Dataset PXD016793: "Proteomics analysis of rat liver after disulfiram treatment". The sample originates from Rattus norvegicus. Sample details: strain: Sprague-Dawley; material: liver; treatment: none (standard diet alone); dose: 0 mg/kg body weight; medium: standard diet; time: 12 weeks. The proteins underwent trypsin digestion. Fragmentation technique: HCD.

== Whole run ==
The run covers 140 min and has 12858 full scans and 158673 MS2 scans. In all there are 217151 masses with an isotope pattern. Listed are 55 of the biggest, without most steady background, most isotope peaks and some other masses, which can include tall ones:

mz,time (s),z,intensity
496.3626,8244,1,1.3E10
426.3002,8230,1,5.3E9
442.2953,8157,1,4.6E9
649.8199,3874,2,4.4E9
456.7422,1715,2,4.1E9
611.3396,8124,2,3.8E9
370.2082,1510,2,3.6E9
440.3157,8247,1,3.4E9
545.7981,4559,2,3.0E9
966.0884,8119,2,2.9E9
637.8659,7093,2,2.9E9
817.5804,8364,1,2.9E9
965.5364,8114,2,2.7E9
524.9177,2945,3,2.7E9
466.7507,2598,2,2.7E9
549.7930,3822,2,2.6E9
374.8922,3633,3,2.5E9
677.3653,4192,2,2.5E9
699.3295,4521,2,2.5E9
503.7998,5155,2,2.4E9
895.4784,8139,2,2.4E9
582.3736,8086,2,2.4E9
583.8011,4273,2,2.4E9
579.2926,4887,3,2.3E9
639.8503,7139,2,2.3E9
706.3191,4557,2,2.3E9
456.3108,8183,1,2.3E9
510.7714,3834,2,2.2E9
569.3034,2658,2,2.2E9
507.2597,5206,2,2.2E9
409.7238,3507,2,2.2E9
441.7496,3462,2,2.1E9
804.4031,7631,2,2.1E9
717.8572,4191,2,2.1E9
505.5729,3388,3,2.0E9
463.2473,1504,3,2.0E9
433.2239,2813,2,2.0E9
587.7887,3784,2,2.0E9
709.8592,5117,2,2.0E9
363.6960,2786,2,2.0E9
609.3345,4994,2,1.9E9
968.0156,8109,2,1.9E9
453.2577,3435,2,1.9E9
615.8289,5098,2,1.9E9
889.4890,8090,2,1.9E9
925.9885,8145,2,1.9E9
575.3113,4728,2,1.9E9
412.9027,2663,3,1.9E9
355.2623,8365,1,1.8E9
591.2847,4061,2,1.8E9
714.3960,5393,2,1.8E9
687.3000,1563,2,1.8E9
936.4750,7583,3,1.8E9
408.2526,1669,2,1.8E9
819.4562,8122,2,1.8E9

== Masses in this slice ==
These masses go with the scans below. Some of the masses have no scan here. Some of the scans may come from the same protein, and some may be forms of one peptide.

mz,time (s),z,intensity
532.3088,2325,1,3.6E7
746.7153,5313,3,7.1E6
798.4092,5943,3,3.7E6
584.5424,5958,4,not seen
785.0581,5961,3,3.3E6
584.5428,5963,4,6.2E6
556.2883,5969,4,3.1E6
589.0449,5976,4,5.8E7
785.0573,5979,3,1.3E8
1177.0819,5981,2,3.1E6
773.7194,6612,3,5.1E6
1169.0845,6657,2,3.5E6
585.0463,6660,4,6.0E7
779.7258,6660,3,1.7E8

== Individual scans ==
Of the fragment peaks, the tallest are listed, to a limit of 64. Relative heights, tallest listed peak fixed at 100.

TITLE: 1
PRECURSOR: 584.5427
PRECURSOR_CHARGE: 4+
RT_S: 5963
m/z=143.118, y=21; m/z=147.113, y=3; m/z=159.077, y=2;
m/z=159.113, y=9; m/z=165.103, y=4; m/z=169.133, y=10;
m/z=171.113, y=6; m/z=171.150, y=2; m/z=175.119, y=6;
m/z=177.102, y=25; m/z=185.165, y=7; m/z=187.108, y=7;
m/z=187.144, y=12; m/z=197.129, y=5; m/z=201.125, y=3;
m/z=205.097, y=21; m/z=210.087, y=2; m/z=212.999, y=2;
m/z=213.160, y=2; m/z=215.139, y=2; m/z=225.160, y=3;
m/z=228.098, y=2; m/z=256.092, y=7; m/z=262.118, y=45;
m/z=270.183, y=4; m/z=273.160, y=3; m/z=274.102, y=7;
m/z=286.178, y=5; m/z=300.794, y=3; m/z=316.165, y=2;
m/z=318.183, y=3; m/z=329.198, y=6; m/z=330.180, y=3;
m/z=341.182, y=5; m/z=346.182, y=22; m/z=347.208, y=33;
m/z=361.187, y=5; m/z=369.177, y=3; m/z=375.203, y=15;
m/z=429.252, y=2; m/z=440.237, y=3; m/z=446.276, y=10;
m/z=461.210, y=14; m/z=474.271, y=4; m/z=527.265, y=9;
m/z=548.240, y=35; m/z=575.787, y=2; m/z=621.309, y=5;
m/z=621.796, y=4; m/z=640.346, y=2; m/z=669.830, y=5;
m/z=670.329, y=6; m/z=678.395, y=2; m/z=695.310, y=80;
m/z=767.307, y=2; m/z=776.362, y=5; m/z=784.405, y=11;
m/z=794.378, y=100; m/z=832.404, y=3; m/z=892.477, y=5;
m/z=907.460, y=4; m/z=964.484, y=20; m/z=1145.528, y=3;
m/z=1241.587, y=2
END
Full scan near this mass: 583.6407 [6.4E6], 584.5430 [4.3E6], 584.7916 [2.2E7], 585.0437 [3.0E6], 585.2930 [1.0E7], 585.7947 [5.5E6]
Peak assignments: 784.41 (y8), 527.27 (y5), 256.09 (b3), 175.12 (y1), 670.33 (y13++), 776.36 (b16++), 341.18 (a4), 369.18 (b4), 440.24 (y4), 832.40 (y17-H2O++), 640.35 (y6), 228.10 (a3)
Peptide call: N(-nh3)GTISVVLGGDHSM(ox)AIGSISGHAR (0.35)
Protein: Arginase-1 (Arg1, P07824), if the peptide is right

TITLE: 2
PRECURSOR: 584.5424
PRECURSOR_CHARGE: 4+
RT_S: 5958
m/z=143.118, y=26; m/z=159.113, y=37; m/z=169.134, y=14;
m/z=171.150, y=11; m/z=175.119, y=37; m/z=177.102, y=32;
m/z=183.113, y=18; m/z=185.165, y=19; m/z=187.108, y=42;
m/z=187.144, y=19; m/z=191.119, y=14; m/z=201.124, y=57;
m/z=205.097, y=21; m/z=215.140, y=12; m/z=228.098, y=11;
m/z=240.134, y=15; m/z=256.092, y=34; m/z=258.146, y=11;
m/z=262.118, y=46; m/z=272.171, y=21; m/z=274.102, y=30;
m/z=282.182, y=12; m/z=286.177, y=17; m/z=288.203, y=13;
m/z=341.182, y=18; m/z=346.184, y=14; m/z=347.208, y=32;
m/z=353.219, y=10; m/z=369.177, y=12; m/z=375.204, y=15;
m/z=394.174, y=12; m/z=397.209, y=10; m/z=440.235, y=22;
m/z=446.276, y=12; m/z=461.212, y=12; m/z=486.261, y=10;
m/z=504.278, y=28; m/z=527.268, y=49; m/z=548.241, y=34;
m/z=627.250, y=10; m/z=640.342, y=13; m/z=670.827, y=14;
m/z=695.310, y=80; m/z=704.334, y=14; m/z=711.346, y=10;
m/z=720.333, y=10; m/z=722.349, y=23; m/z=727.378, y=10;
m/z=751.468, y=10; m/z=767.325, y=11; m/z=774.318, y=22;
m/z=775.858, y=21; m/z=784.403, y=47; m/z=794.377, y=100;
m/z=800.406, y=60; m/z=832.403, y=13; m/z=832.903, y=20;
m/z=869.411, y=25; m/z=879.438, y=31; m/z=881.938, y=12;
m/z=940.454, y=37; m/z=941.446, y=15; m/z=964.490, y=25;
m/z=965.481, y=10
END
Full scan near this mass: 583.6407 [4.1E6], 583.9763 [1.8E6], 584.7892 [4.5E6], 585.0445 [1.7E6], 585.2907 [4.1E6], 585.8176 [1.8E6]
Peak assignments: 527.27 (y5), 784.40 (y8), 175.12 (y1), 256.09 (b3), 440.24 (y4), 775.86 (y16-H2O++), 832.90 (y17-NH3++), 341.18 (a4), 640.34 (y6), 832.40 (y17-H2O++), 369.18 (b4), 881.94 (y18-H2O++), 228.10 (a3), 727.38 (y7)
Peptide call: N(-nh3)GTISVVLGGDHSM(ox)AIGSISGHAR (0.35)
Protein: Arginase-1 (Arg1, P07824), if the peptide is right

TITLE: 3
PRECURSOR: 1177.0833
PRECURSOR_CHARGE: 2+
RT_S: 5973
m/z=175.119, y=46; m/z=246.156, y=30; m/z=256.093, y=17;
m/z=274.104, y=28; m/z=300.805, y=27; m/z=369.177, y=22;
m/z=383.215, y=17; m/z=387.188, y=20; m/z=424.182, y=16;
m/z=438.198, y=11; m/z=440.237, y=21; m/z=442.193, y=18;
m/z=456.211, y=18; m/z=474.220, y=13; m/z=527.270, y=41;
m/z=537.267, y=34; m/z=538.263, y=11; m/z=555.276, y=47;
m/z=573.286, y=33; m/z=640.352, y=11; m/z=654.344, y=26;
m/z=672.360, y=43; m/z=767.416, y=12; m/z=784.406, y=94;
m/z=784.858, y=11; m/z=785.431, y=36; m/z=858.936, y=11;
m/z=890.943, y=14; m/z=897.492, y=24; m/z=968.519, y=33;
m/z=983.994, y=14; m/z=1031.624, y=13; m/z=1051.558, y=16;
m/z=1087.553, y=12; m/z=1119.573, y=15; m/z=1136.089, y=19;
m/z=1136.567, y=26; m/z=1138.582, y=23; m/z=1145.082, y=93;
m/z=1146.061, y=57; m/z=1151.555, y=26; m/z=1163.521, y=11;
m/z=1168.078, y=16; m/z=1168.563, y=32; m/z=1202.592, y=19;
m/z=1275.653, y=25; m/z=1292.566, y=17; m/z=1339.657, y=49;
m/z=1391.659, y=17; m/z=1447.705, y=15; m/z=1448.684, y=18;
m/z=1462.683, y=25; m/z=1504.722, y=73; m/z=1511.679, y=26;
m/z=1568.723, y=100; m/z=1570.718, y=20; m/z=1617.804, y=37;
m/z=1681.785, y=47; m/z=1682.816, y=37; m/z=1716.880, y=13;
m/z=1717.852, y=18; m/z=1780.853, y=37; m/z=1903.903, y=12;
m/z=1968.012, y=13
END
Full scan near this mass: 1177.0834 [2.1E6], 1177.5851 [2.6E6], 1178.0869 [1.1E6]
Peak assignments: 1568.72 (y16), 784.41 (y8), 1145.08 (precursor-CH4SO++), 1504.72 (y16-CH4SO), 1339.66 (y13), 555.28 (b6-H2O), 1681.79 (y17), 175.12 (y1), 672.36 (b7), 527.27 (y5), 1780.85 (y18), 1617.80 (y17-CH4SO), 785.43 (b8), 573.29 (b6), 968.52 (y10), 1168.56 (precursor-NH3++), 246.16 (y2), 274.10 (b3), 1151.56 (b12), 654.34 (b7-H2O), 1275.65 (y13-CH4SO), 897.49 (y9), 369.18 (b4-H2O), 440.24 (y4), 387.19 (b4), 1202.59 (y12), 456.21 (b5-H2O), 256.09 (b3-H2O), 383.22 (y3), 1051.56 (y11-CH4SO), 1168.08 (precursor-H2O++), 1447.71 (y15-CH4SO), 1119.57 (y23++), 983.99 (y20++), 890.94 (y18++), 474.22 (b5), 1716.88 (y18-CH4SO), 640.35 (y6), 784.86 (y16++)
Peptide call: N(deam)GTISVVLGGDHSM(ox)AIGSISGHAR (0.99)
Protein: Arginase-1 (Arg1, P07824)

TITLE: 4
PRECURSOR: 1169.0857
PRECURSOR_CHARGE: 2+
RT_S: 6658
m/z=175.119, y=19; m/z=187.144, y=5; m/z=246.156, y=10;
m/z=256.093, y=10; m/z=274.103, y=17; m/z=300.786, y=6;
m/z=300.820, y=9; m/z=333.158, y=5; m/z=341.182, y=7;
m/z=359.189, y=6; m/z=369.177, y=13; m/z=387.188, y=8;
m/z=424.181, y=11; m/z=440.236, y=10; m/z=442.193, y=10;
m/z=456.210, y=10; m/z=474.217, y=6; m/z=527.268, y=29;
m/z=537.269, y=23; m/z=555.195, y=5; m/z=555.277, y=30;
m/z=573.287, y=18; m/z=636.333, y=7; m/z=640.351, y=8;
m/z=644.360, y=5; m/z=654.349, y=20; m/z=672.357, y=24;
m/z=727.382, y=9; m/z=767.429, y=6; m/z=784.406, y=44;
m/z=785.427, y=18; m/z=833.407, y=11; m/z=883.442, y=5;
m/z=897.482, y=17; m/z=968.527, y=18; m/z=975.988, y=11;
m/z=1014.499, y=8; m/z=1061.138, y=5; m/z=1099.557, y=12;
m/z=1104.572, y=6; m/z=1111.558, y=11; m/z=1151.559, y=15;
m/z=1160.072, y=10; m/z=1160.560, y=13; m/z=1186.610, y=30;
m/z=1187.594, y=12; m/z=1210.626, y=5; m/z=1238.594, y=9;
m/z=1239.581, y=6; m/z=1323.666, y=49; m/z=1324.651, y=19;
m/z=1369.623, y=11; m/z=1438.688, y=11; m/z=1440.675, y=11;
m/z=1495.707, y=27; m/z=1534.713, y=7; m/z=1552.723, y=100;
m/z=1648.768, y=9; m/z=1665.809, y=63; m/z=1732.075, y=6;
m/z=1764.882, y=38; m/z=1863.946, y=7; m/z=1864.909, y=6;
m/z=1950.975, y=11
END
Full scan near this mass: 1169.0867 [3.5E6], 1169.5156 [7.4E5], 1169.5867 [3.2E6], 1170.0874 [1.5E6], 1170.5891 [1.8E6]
Relative to scan 3, the neutral mass is about 16.00 Da lighter. Shared peaks include that scan's y1, y2, y4, y5, y6, y8, y9 and y10. Shifted by that mass: that scan's y12 to 1186.61, y13 to 1323.67, y16 to 1552.72, y17 to 1665.81, y18 to 1764.88.
Peak assignments: 1552.72 (y16), 1665.81 (y17), 1323.67 (y13), 784.41 (y8), 1764.88 (y18), 555.28 (b6-H2O), 1186.61 (y12), 527.27 (y5), 1495.71 (y15), 672.36 (b7), 654.35 (b7-H2O), 175.12 (y1), 573.29 (b6), 968.53 (y10), 785.43 (b8), 274.10 (b3), 897.48 (y9), 1151.56 (b12), 369.18 (b4-H2O), 1160.56 (precursor-NH3++), 1099.56 (y11), 1440.68 (b15), 1111.56 (y23++), 1438.69 (y14), 975.99 (y20++), 833.41 (y17++), 1950.98 (y20), 1369.62 (b14), 1160.07 (precursor-H2O++), 246.16 (y2), 440.24 (y4), 256.09 (b3-H2O), 456.21 (b5-H2O), 727.38 (y7), 1238.59 (b13), 1648.77 (y17-NH3), 387.19 (b4), 1014.50 (b11), 640.35 (y6), 1863.95 (y19), 1534.71 (y16-H2O), 474.22 (b5), 767.43 (b8-H2O), 359.19 (a4), 644.36 (a7)
Peptide call: N(deam)GTISVVLGGDHSMAIGSISGHAR (0.99)
Protein: Arginase-1 (Arg1, P07824)

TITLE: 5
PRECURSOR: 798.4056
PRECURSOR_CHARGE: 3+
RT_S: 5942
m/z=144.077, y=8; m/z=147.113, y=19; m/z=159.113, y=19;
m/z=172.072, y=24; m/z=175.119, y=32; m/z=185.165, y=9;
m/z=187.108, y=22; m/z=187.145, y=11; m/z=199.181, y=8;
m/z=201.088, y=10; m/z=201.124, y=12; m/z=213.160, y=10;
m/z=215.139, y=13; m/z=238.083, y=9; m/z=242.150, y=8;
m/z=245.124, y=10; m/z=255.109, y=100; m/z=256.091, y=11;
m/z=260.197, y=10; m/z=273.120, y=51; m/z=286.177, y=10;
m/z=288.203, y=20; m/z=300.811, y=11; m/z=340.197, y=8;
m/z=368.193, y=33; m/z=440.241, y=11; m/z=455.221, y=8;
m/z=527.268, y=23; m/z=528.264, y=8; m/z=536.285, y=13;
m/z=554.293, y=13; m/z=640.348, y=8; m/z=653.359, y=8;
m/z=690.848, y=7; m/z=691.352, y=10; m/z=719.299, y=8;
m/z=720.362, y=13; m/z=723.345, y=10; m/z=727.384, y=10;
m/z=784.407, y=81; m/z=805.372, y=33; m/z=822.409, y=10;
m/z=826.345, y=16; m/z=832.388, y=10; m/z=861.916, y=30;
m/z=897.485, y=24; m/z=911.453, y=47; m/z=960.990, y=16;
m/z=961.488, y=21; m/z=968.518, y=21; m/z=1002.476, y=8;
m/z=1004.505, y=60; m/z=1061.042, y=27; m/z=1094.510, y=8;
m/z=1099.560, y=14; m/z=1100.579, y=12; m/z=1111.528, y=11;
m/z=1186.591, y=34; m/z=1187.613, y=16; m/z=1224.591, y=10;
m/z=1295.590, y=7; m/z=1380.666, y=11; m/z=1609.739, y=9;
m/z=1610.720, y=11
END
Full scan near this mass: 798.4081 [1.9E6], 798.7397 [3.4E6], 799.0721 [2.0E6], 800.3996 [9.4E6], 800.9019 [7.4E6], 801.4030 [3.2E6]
Compared with scan 4, the neutral mass is about 56.04 Da heavier. The peaks in common include scan 4's y5, y6, y7, y8, y9, y10, y11 and y12.
Peak assignments: 255.11 (b3-H2O), 784.41 (y8), 1004.51 (y20++), 273.12 (b3), 911.45 (y18++), 1186.59 (y12), 805.37 (y16++), 368.19 (b4-H2O), 175.12 (y1), 861.92 (y17++), 1061.04 (y21++), 172.07 (b2), 897.49 (y9), 527.27 (y5), 187.11 (int SV), 961.49 (y19++ M+1), 968.52 (y10), 159.11 (int SV-CO), 960.99 (y19++), 1099.56 (y11), 554.29 (b6-H2O), 215.14 (int TI), 201.12 (int IS), 256.09 (b3-NH3), 440.24 (y4), 187.15 (int TI-CO), 1380.67 (y13), 286.18 (int SVV), 691.35 (y13++ M+1), 213.16 (int VL), 727.38 (y7), 245.12 (a3), 1609.74 (y16), 185.17 (int VL-CO), 144.08 (a2), 455.22 (b5-H2O), 242.15 (int AIG), 653.36 (b7-H2O), 640.35 (y6), 690.85 (y13++)
Peptide call: NGTISVVLGGDH(cam)SMAIGSISGHAR (0.90)
Protein: Arginase-1 (Arg1, P07824)

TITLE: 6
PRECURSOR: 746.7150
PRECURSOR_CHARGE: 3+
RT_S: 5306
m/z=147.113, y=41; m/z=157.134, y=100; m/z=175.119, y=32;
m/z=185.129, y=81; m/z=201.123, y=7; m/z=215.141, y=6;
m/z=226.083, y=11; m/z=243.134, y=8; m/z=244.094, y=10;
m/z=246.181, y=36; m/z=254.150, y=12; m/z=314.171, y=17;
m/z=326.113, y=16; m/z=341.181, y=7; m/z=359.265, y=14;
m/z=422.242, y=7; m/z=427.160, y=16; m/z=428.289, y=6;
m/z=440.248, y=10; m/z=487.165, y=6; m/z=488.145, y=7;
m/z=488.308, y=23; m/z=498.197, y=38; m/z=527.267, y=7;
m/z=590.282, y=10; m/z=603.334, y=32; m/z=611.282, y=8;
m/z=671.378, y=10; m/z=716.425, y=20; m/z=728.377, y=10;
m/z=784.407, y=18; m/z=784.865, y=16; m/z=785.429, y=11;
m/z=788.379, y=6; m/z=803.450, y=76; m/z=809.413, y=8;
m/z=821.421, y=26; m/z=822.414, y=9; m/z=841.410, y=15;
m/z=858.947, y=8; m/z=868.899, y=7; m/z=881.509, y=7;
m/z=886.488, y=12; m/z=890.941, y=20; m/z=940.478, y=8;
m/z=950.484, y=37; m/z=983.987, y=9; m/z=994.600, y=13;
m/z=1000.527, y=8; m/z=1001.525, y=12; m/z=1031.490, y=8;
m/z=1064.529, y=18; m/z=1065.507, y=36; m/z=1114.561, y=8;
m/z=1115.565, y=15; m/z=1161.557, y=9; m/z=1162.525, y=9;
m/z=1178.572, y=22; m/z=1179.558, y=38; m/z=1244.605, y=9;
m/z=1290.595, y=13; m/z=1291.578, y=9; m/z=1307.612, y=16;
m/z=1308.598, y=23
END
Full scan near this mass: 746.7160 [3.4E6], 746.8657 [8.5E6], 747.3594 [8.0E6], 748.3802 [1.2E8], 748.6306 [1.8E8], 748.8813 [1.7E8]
Compared with scan 3, the neutral mass is about 115.03 Da lighter. Recurring here: that scan's y1, y5, y8, y16++, y18++ and y20++.
Peak assignments: 175.12 (y1), 890.94 (y18++), 784.41 (y8), 784.87 (y16++), 1115.57 (y11), 841.41 (y17++), 254.15 (b3-H2O), 440.25 (b5-H2O), 983.99 (y20++), 940.48 (y19++), 858.95 (y18-CH4SO++), 809.41 (y17-CH4SO++), 341.18 (b4-H2O), 527.27 (y5)
Peptide call: GTISVVLGGDHSM(ox)AIGSISGHAR (0.90)
Protein: Arginase-1 (Arg1, P07824)

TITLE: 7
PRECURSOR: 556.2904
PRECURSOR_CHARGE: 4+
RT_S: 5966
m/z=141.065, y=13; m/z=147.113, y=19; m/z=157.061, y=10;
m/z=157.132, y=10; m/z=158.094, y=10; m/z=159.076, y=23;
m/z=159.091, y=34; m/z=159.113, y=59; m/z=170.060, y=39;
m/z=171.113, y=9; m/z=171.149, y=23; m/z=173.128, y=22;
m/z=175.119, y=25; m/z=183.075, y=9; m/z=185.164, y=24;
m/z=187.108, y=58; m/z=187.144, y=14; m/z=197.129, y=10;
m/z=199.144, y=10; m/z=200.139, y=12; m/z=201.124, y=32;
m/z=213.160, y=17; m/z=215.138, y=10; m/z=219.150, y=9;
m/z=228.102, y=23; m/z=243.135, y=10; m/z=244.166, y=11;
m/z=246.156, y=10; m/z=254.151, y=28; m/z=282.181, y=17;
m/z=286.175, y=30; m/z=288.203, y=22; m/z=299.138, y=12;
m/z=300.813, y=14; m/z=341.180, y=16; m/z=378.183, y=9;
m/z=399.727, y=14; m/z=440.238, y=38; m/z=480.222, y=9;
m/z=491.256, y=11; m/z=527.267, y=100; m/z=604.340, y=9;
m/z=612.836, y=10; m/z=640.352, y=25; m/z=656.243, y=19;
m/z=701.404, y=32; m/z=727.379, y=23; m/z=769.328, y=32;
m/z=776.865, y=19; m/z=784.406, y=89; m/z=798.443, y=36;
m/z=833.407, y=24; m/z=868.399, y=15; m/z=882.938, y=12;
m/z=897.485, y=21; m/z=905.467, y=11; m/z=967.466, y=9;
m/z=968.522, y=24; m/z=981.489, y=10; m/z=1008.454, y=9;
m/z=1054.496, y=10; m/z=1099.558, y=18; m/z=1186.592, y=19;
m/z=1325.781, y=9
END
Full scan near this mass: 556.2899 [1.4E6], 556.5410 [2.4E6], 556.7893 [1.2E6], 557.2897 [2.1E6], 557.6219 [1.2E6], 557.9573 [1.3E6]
Against scan 6, the neutral mass is about 15.99 Da lighter. The peaks in common include scan 6's y1, y5 and y8. Shifted by that mass, divided by the ion's charge: scan 6's y11 to 1099.56, y16++ to 776.87, y17++ to 833.41, y18++ to 882.94.
Peak assignments: 527.27 (y5), 784.41 (y8), 159.11 (int SV-CO), 187.11 (int SV), 440.24 (y4), 201.12 (int IS), 286.18 (int SVV), 254.15 (b3-H2O), 640.35 (y6), 175.12 (y1), 833.41 (y17++), 968.52 (y10), 185.16 (int VL-CO), 727.38 (y7), 171.15 (int VV-CO), 159.08 (b2), 173.13 (int IS-CO), 897.49 (y9), 1186.59 (y12), 776.87 (y16++), 1099.56 (y11), 213.16 (int VL), 341.18 (b4-H2O), 187.14 (int TI-CO), 141.07 (b2-H2O), 882.94 (y18++), 244.17 (a3), 158.09 (y1-NH3), 246.16 (y2), 215.14 (int TI), 197.13 (int TI-H2O), 199.14 (int VV), 243.14 (y7+++), 967.47 (y20-NH3++), 171.11 (int LG)
Peptide call: GTISVVLGGDHSMAIGSISGHAR (0.99)
Protein: Arginase-1 (Arg1, P07824)

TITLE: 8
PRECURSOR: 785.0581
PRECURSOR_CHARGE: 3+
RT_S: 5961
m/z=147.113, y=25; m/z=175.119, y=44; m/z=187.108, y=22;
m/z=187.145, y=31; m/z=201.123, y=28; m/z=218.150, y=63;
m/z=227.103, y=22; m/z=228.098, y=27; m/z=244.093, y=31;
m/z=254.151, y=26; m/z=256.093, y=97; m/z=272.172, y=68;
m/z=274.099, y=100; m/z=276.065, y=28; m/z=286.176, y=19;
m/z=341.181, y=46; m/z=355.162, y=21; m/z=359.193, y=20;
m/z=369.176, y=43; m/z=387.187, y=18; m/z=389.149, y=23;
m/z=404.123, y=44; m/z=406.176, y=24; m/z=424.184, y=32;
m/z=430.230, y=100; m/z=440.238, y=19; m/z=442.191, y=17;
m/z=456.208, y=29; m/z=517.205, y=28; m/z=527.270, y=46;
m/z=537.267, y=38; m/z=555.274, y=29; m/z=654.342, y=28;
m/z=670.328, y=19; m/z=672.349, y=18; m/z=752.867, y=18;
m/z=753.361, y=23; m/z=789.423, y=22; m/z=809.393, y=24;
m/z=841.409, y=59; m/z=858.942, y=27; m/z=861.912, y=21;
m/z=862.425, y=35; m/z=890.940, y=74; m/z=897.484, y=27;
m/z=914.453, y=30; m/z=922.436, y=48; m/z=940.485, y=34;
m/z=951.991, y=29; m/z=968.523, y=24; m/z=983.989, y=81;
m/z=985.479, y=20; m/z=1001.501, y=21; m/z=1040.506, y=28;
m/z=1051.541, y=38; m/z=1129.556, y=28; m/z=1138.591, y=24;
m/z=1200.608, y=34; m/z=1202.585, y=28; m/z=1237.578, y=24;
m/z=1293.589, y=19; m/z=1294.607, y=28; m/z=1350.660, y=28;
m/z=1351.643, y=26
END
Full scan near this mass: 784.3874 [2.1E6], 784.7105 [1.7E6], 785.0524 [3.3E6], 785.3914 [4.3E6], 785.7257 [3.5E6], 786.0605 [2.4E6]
The same neutral mass as scan 3, at another charge and at about the same time. Recurring here: scan 3's y1, y4, y5, y9, y10, y12, y18++ and y20++.
Peak assignments: 274.10 (b3), 256.09 (b3-H2O), 983.99 (y20++), 890.94 (y18++), 841.41 (y17++), 527.27 (y5), 175.12 (y1), 369.18 (b4-H2O), 940.49 (y19++), 555.27 (b6-H2O), 951.99 (y20-CH4SO++), 456.21 (b5-H2O), 654.34 (b7-H2O), 1202.59 (y12), 897.48 (y9), 858.94 (y18-CH4SO++), 1138.59 (y12-CH4SO), 968.52 (y10), 359.19 (a4), 670.33 (y13++), 440.24 (y4), 286.18 (int SVV), 672.35 (b7), 387.19 (b4)
Peptide call: N(deam)GTISVVLGGDHSM(ox)AIGSISGHAR (0.98)
Protein: Arginase-1 (Arg1, P07824)

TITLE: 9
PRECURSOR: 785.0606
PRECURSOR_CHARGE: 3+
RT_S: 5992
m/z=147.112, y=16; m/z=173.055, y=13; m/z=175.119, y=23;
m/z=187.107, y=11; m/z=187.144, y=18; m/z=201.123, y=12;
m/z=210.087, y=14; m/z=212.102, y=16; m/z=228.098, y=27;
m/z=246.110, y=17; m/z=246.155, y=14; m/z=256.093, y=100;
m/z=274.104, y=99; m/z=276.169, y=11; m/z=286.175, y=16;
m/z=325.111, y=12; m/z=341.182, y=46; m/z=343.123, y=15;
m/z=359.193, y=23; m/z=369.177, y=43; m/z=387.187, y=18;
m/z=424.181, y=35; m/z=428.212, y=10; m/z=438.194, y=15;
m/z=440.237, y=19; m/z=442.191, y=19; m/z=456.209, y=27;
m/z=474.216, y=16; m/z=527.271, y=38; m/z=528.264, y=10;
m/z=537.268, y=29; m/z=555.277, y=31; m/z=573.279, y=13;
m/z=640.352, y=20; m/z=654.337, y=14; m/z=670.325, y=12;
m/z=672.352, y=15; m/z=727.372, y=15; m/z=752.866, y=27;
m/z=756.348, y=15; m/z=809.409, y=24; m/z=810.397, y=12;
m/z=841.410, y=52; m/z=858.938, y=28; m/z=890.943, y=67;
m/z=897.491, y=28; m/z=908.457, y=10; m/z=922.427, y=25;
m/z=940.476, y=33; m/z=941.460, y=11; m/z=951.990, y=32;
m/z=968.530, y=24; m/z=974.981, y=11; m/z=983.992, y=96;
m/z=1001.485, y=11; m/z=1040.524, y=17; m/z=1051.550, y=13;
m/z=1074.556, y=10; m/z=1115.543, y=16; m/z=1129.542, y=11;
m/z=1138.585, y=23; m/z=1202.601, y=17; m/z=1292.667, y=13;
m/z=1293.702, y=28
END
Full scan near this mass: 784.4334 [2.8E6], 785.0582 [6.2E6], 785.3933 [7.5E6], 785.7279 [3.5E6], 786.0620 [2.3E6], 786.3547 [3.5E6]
Same precursor as scan 8. Shared peaks include that scan's y9, y10, y12, y13++, y17++, y18++, y19++ and y20++.
Peak assignments: 256.09 (b3-H2O), 274.10 (b3), 983.99 (y20++), 890.94 (y18++), 841.41 (y17++), 369.18 (b4-H2O), 527.27 (y5), 940.48 (y19++), 951.99 (y20-CH4SO++), 555.28 (b6-H2O), 858.94 (y18-CH4SO++), 897.49 (y9), 456.21 (b5-H2O), 968.53 (y10), 809.41 (y17-CH4SO++), 359.19 (a4), 175.12 (y1), 640.35 (y6), 440.24 (y4), 387.19 (b4), 1202.60 (y12), 246.11 (a3), 1040.52 (y21++), 286.18 (int SVV), 1115.54 (y11), 474.22 (b5), 727.37 (y7), 672.35 (b7), 756.35 (y15++), 654.34 (b7-H2O), 246.16 (y2), 573.28 (b6), 173.06 (b2), 670.33 (y13++), 201.12 (int IS), 974.98 (y20-H2O++), 187.11 (int SV)
Peptide call: N(deam)GTISVVLGGDHSM(ox)AIGSISGHAR (0.98)
Protein: Arginase-1 (Arg1, P07824)

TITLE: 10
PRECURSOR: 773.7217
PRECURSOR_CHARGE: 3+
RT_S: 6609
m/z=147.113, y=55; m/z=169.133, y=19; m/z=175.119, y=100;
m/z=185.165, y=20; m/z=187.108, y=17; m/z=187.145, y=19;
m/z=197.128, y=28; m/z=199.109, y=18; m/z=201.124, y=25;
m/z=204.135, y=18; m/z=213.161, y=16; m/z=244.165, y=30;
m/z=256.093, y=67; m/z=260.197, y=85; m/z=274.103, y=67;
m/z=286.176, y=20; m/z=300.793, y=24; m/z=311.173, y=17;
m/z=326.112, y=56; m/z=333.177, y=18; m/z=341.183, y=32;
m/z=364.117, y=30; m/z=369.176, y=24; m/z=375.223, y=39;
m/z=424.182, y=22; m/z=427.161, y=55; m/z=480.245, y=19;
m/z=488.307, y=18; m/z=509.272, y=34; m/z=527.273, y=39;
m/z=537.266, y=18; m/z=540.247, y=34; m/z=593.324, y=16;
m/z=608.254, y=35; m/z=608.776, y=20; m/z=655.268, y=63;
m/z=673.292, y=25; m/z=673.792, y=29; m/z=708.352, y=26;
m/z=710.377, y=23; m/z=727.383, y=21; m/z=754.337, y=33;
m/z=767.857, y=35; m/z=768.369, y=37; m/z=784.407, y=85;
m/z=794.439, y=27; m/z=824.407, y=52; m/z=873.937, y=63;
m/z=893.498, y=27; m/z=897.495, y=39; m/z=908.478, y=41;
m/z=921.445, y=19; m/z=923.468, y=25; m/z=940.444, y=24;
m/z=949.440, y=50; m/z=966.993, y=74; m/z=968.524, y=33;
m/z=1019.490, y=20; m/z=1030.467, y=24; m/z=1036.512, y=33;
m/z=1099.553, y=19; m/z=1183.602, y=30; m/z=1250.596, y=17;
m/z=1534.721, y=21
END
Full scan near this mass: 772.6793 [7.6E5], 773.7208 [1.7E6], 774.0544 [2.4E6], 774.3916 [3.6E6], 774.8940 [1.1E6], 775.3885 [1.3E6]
Peak assignments: 175.12 (y1), 784.41 (y8), 966.99 (y20-H2O++), 256.09 (b3), 873.94 (y18-H2O++), 824.41 (y17-H2O++), 897.50 (y9), 527.27 (y5), 768.37 (b16++), 767.86 (y16-H2O++), 968.52 (y10), 341.18 (a4), 923.47 (y19-H2O++), 369.18 (b4), 727.38 (y7), 1534.72 (y16-H2O), 286.18 (int SVV), 1099.55 (y11), 537.27 (b6-H2O)
Peptide call: N(-nh3)GTISVVLGGDHSMAIGSISGHAR (0.40)
Protein: Arginase-1 (Arg1, P07824), if the peptide is right

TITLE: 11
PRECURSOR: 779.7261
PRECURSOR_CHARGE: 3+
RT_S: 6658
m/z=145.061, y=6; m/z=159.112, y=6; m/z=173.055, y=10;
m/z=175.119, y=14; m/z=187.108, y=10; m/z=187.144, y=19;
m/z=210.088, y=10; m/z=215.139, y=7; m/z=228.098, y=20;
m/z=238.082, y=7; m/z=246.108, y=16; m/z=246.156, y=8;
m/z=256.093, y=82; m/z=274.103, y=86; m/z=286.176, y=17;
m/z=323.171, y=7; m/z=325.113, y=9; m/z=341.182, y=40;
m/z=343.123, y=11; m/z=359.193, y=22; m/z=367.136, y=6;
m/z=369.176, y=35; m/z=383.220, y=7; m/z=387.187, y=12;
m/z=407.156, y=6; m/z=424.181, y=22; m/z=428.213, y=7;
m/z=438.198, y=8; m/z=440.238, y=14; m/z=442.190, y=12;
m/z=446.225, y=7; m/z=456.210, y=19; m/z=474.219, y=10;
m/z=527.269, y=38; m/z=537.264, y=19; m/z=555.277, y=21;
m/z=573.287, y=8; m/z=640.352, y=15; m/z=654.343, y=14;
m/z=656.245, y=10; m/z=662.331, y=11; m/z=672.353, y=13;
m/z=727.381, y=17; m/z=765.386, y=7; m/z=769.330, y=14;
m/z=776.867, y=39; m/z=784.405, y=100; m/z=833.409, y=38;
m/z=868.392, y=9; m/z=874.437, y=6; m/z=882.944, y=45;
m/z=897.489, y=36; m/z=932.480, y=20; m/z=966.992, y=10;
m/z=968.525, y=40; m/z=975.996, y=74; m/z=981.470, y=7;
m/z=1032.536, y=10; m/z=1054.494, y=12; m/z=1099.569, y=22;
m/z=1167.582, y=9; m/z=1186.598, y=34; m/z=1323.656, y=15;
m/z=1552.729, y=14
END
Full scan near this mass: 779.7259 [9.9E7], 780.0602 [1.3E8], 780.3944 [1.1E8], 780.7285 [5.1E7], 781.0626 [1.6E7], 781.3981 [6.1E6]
Same neutral mass as scan 4, at another charge and at about the same time. Recurring here: that scan's y9, y10, y11, y12, y13, y16, y17++ and y20++.
Peak assignments: 784.41 (y8), 274.10 (b3), 256.09 (b3-H2O), 976.00 (y20++), 882.94 (y18++), 968.53 (y10), 776.87 (y16++), 833.41 (y17++), 527.27 (y5), 897.49 (y9), 369.18 (b4-H2O), 1186.60 (y12), 1099.57 (y11), 359.19 (a4), 555.28 (b6-H2O), 932.48 (y19++), 456.21 (b5-H2O), 187.14 (int TI-CO), 286.18 (int SVV), 727.38 (y7), 246.11 (a3), 1323.66 (y13), 640.35 (y6), 654.34 (b7-H2O), 1552.73 (y16), 440.24 (y4), 175.12 (y1), 672.35 (b7), 387.19 (b4), 662.33 (y13++), 187.11 (int SV), 173.06 (b2), 966.99 (y20-H2O++), 1032.54 (y21++), 474.22 (b5), 573.29 (b6), 246.16 (y2), 215.14 (int TI), 446.23 (a5), 874.44 (y18-NH3++), 367.14 (int GGDH), 159.11 (int SV-CO), 145.06 (a2)
Peptide call: N(deam)GTISVVLGGDHSMAIGSISGHAR (0.98)
Protein: Arginase-1 (Arg1, P07824)

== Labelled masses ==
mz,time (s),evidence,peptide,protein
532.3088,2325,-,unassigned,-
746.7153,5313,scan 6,GTISVVLGGDHSM(ox)AIGSISGHAR,Arg1
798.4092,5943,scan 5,NGTISVVLGGDH(cam)SMAIGSISGHAR,Arg1
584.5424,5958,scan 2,N(-nh3)GTISVVLGGDHSM(ox)AIGSISGHAR (only a guess),"Arg1, if the peptide is right"
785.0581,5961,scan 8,N(deam)GTISVVLGGDHSM(ox)AIGSISGHAR,Arg1
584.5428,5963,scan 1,N(-nh3)GTISVVLGGDHSM(ox)AIGSISGHAR (only a guess),"Arg1, if the peptide is right"
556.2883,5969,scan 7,GTISVVLGGDHSMAIGSISGHAR,Arg1
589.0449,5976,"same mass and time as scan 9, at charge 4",N(deam)GTISVVLGGDHSM(ox)AIGSISGHAR,Arg1
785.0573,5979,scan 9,N(deam)GTISVVLGGDHSM(ox)AIGSISGHAR,Arg1
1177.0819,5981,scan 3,N(deam)GTISVVLGGDHSM(ox)AIGSISGHAR,Arg1
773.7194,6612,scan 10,N(-nh3)GTISVVLGGDHSMAIGSISGHAR (only a guess),"Arg1, if the peptide is right"
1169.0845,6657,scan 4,N(deam)GTISVVLGGDHSMAIGSISGHAR,Arg1
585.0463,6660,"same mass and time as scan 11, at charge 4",N(deam)GTISVVLGGDHSMAIGSISGHAR,Arg1
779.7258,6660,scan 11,N(deam)GTISVVLGGDHSMAIGSISGHAR,Arg1

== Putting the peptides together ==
- Scans 3, 4, 5, 6, 7, 8, 9 and 11: 2 peptides of Arginase-1 (Arg1, P07824). These scans cover residues 90-113 of its 323 residues. Scans 1, 2 and 10 may belong here too.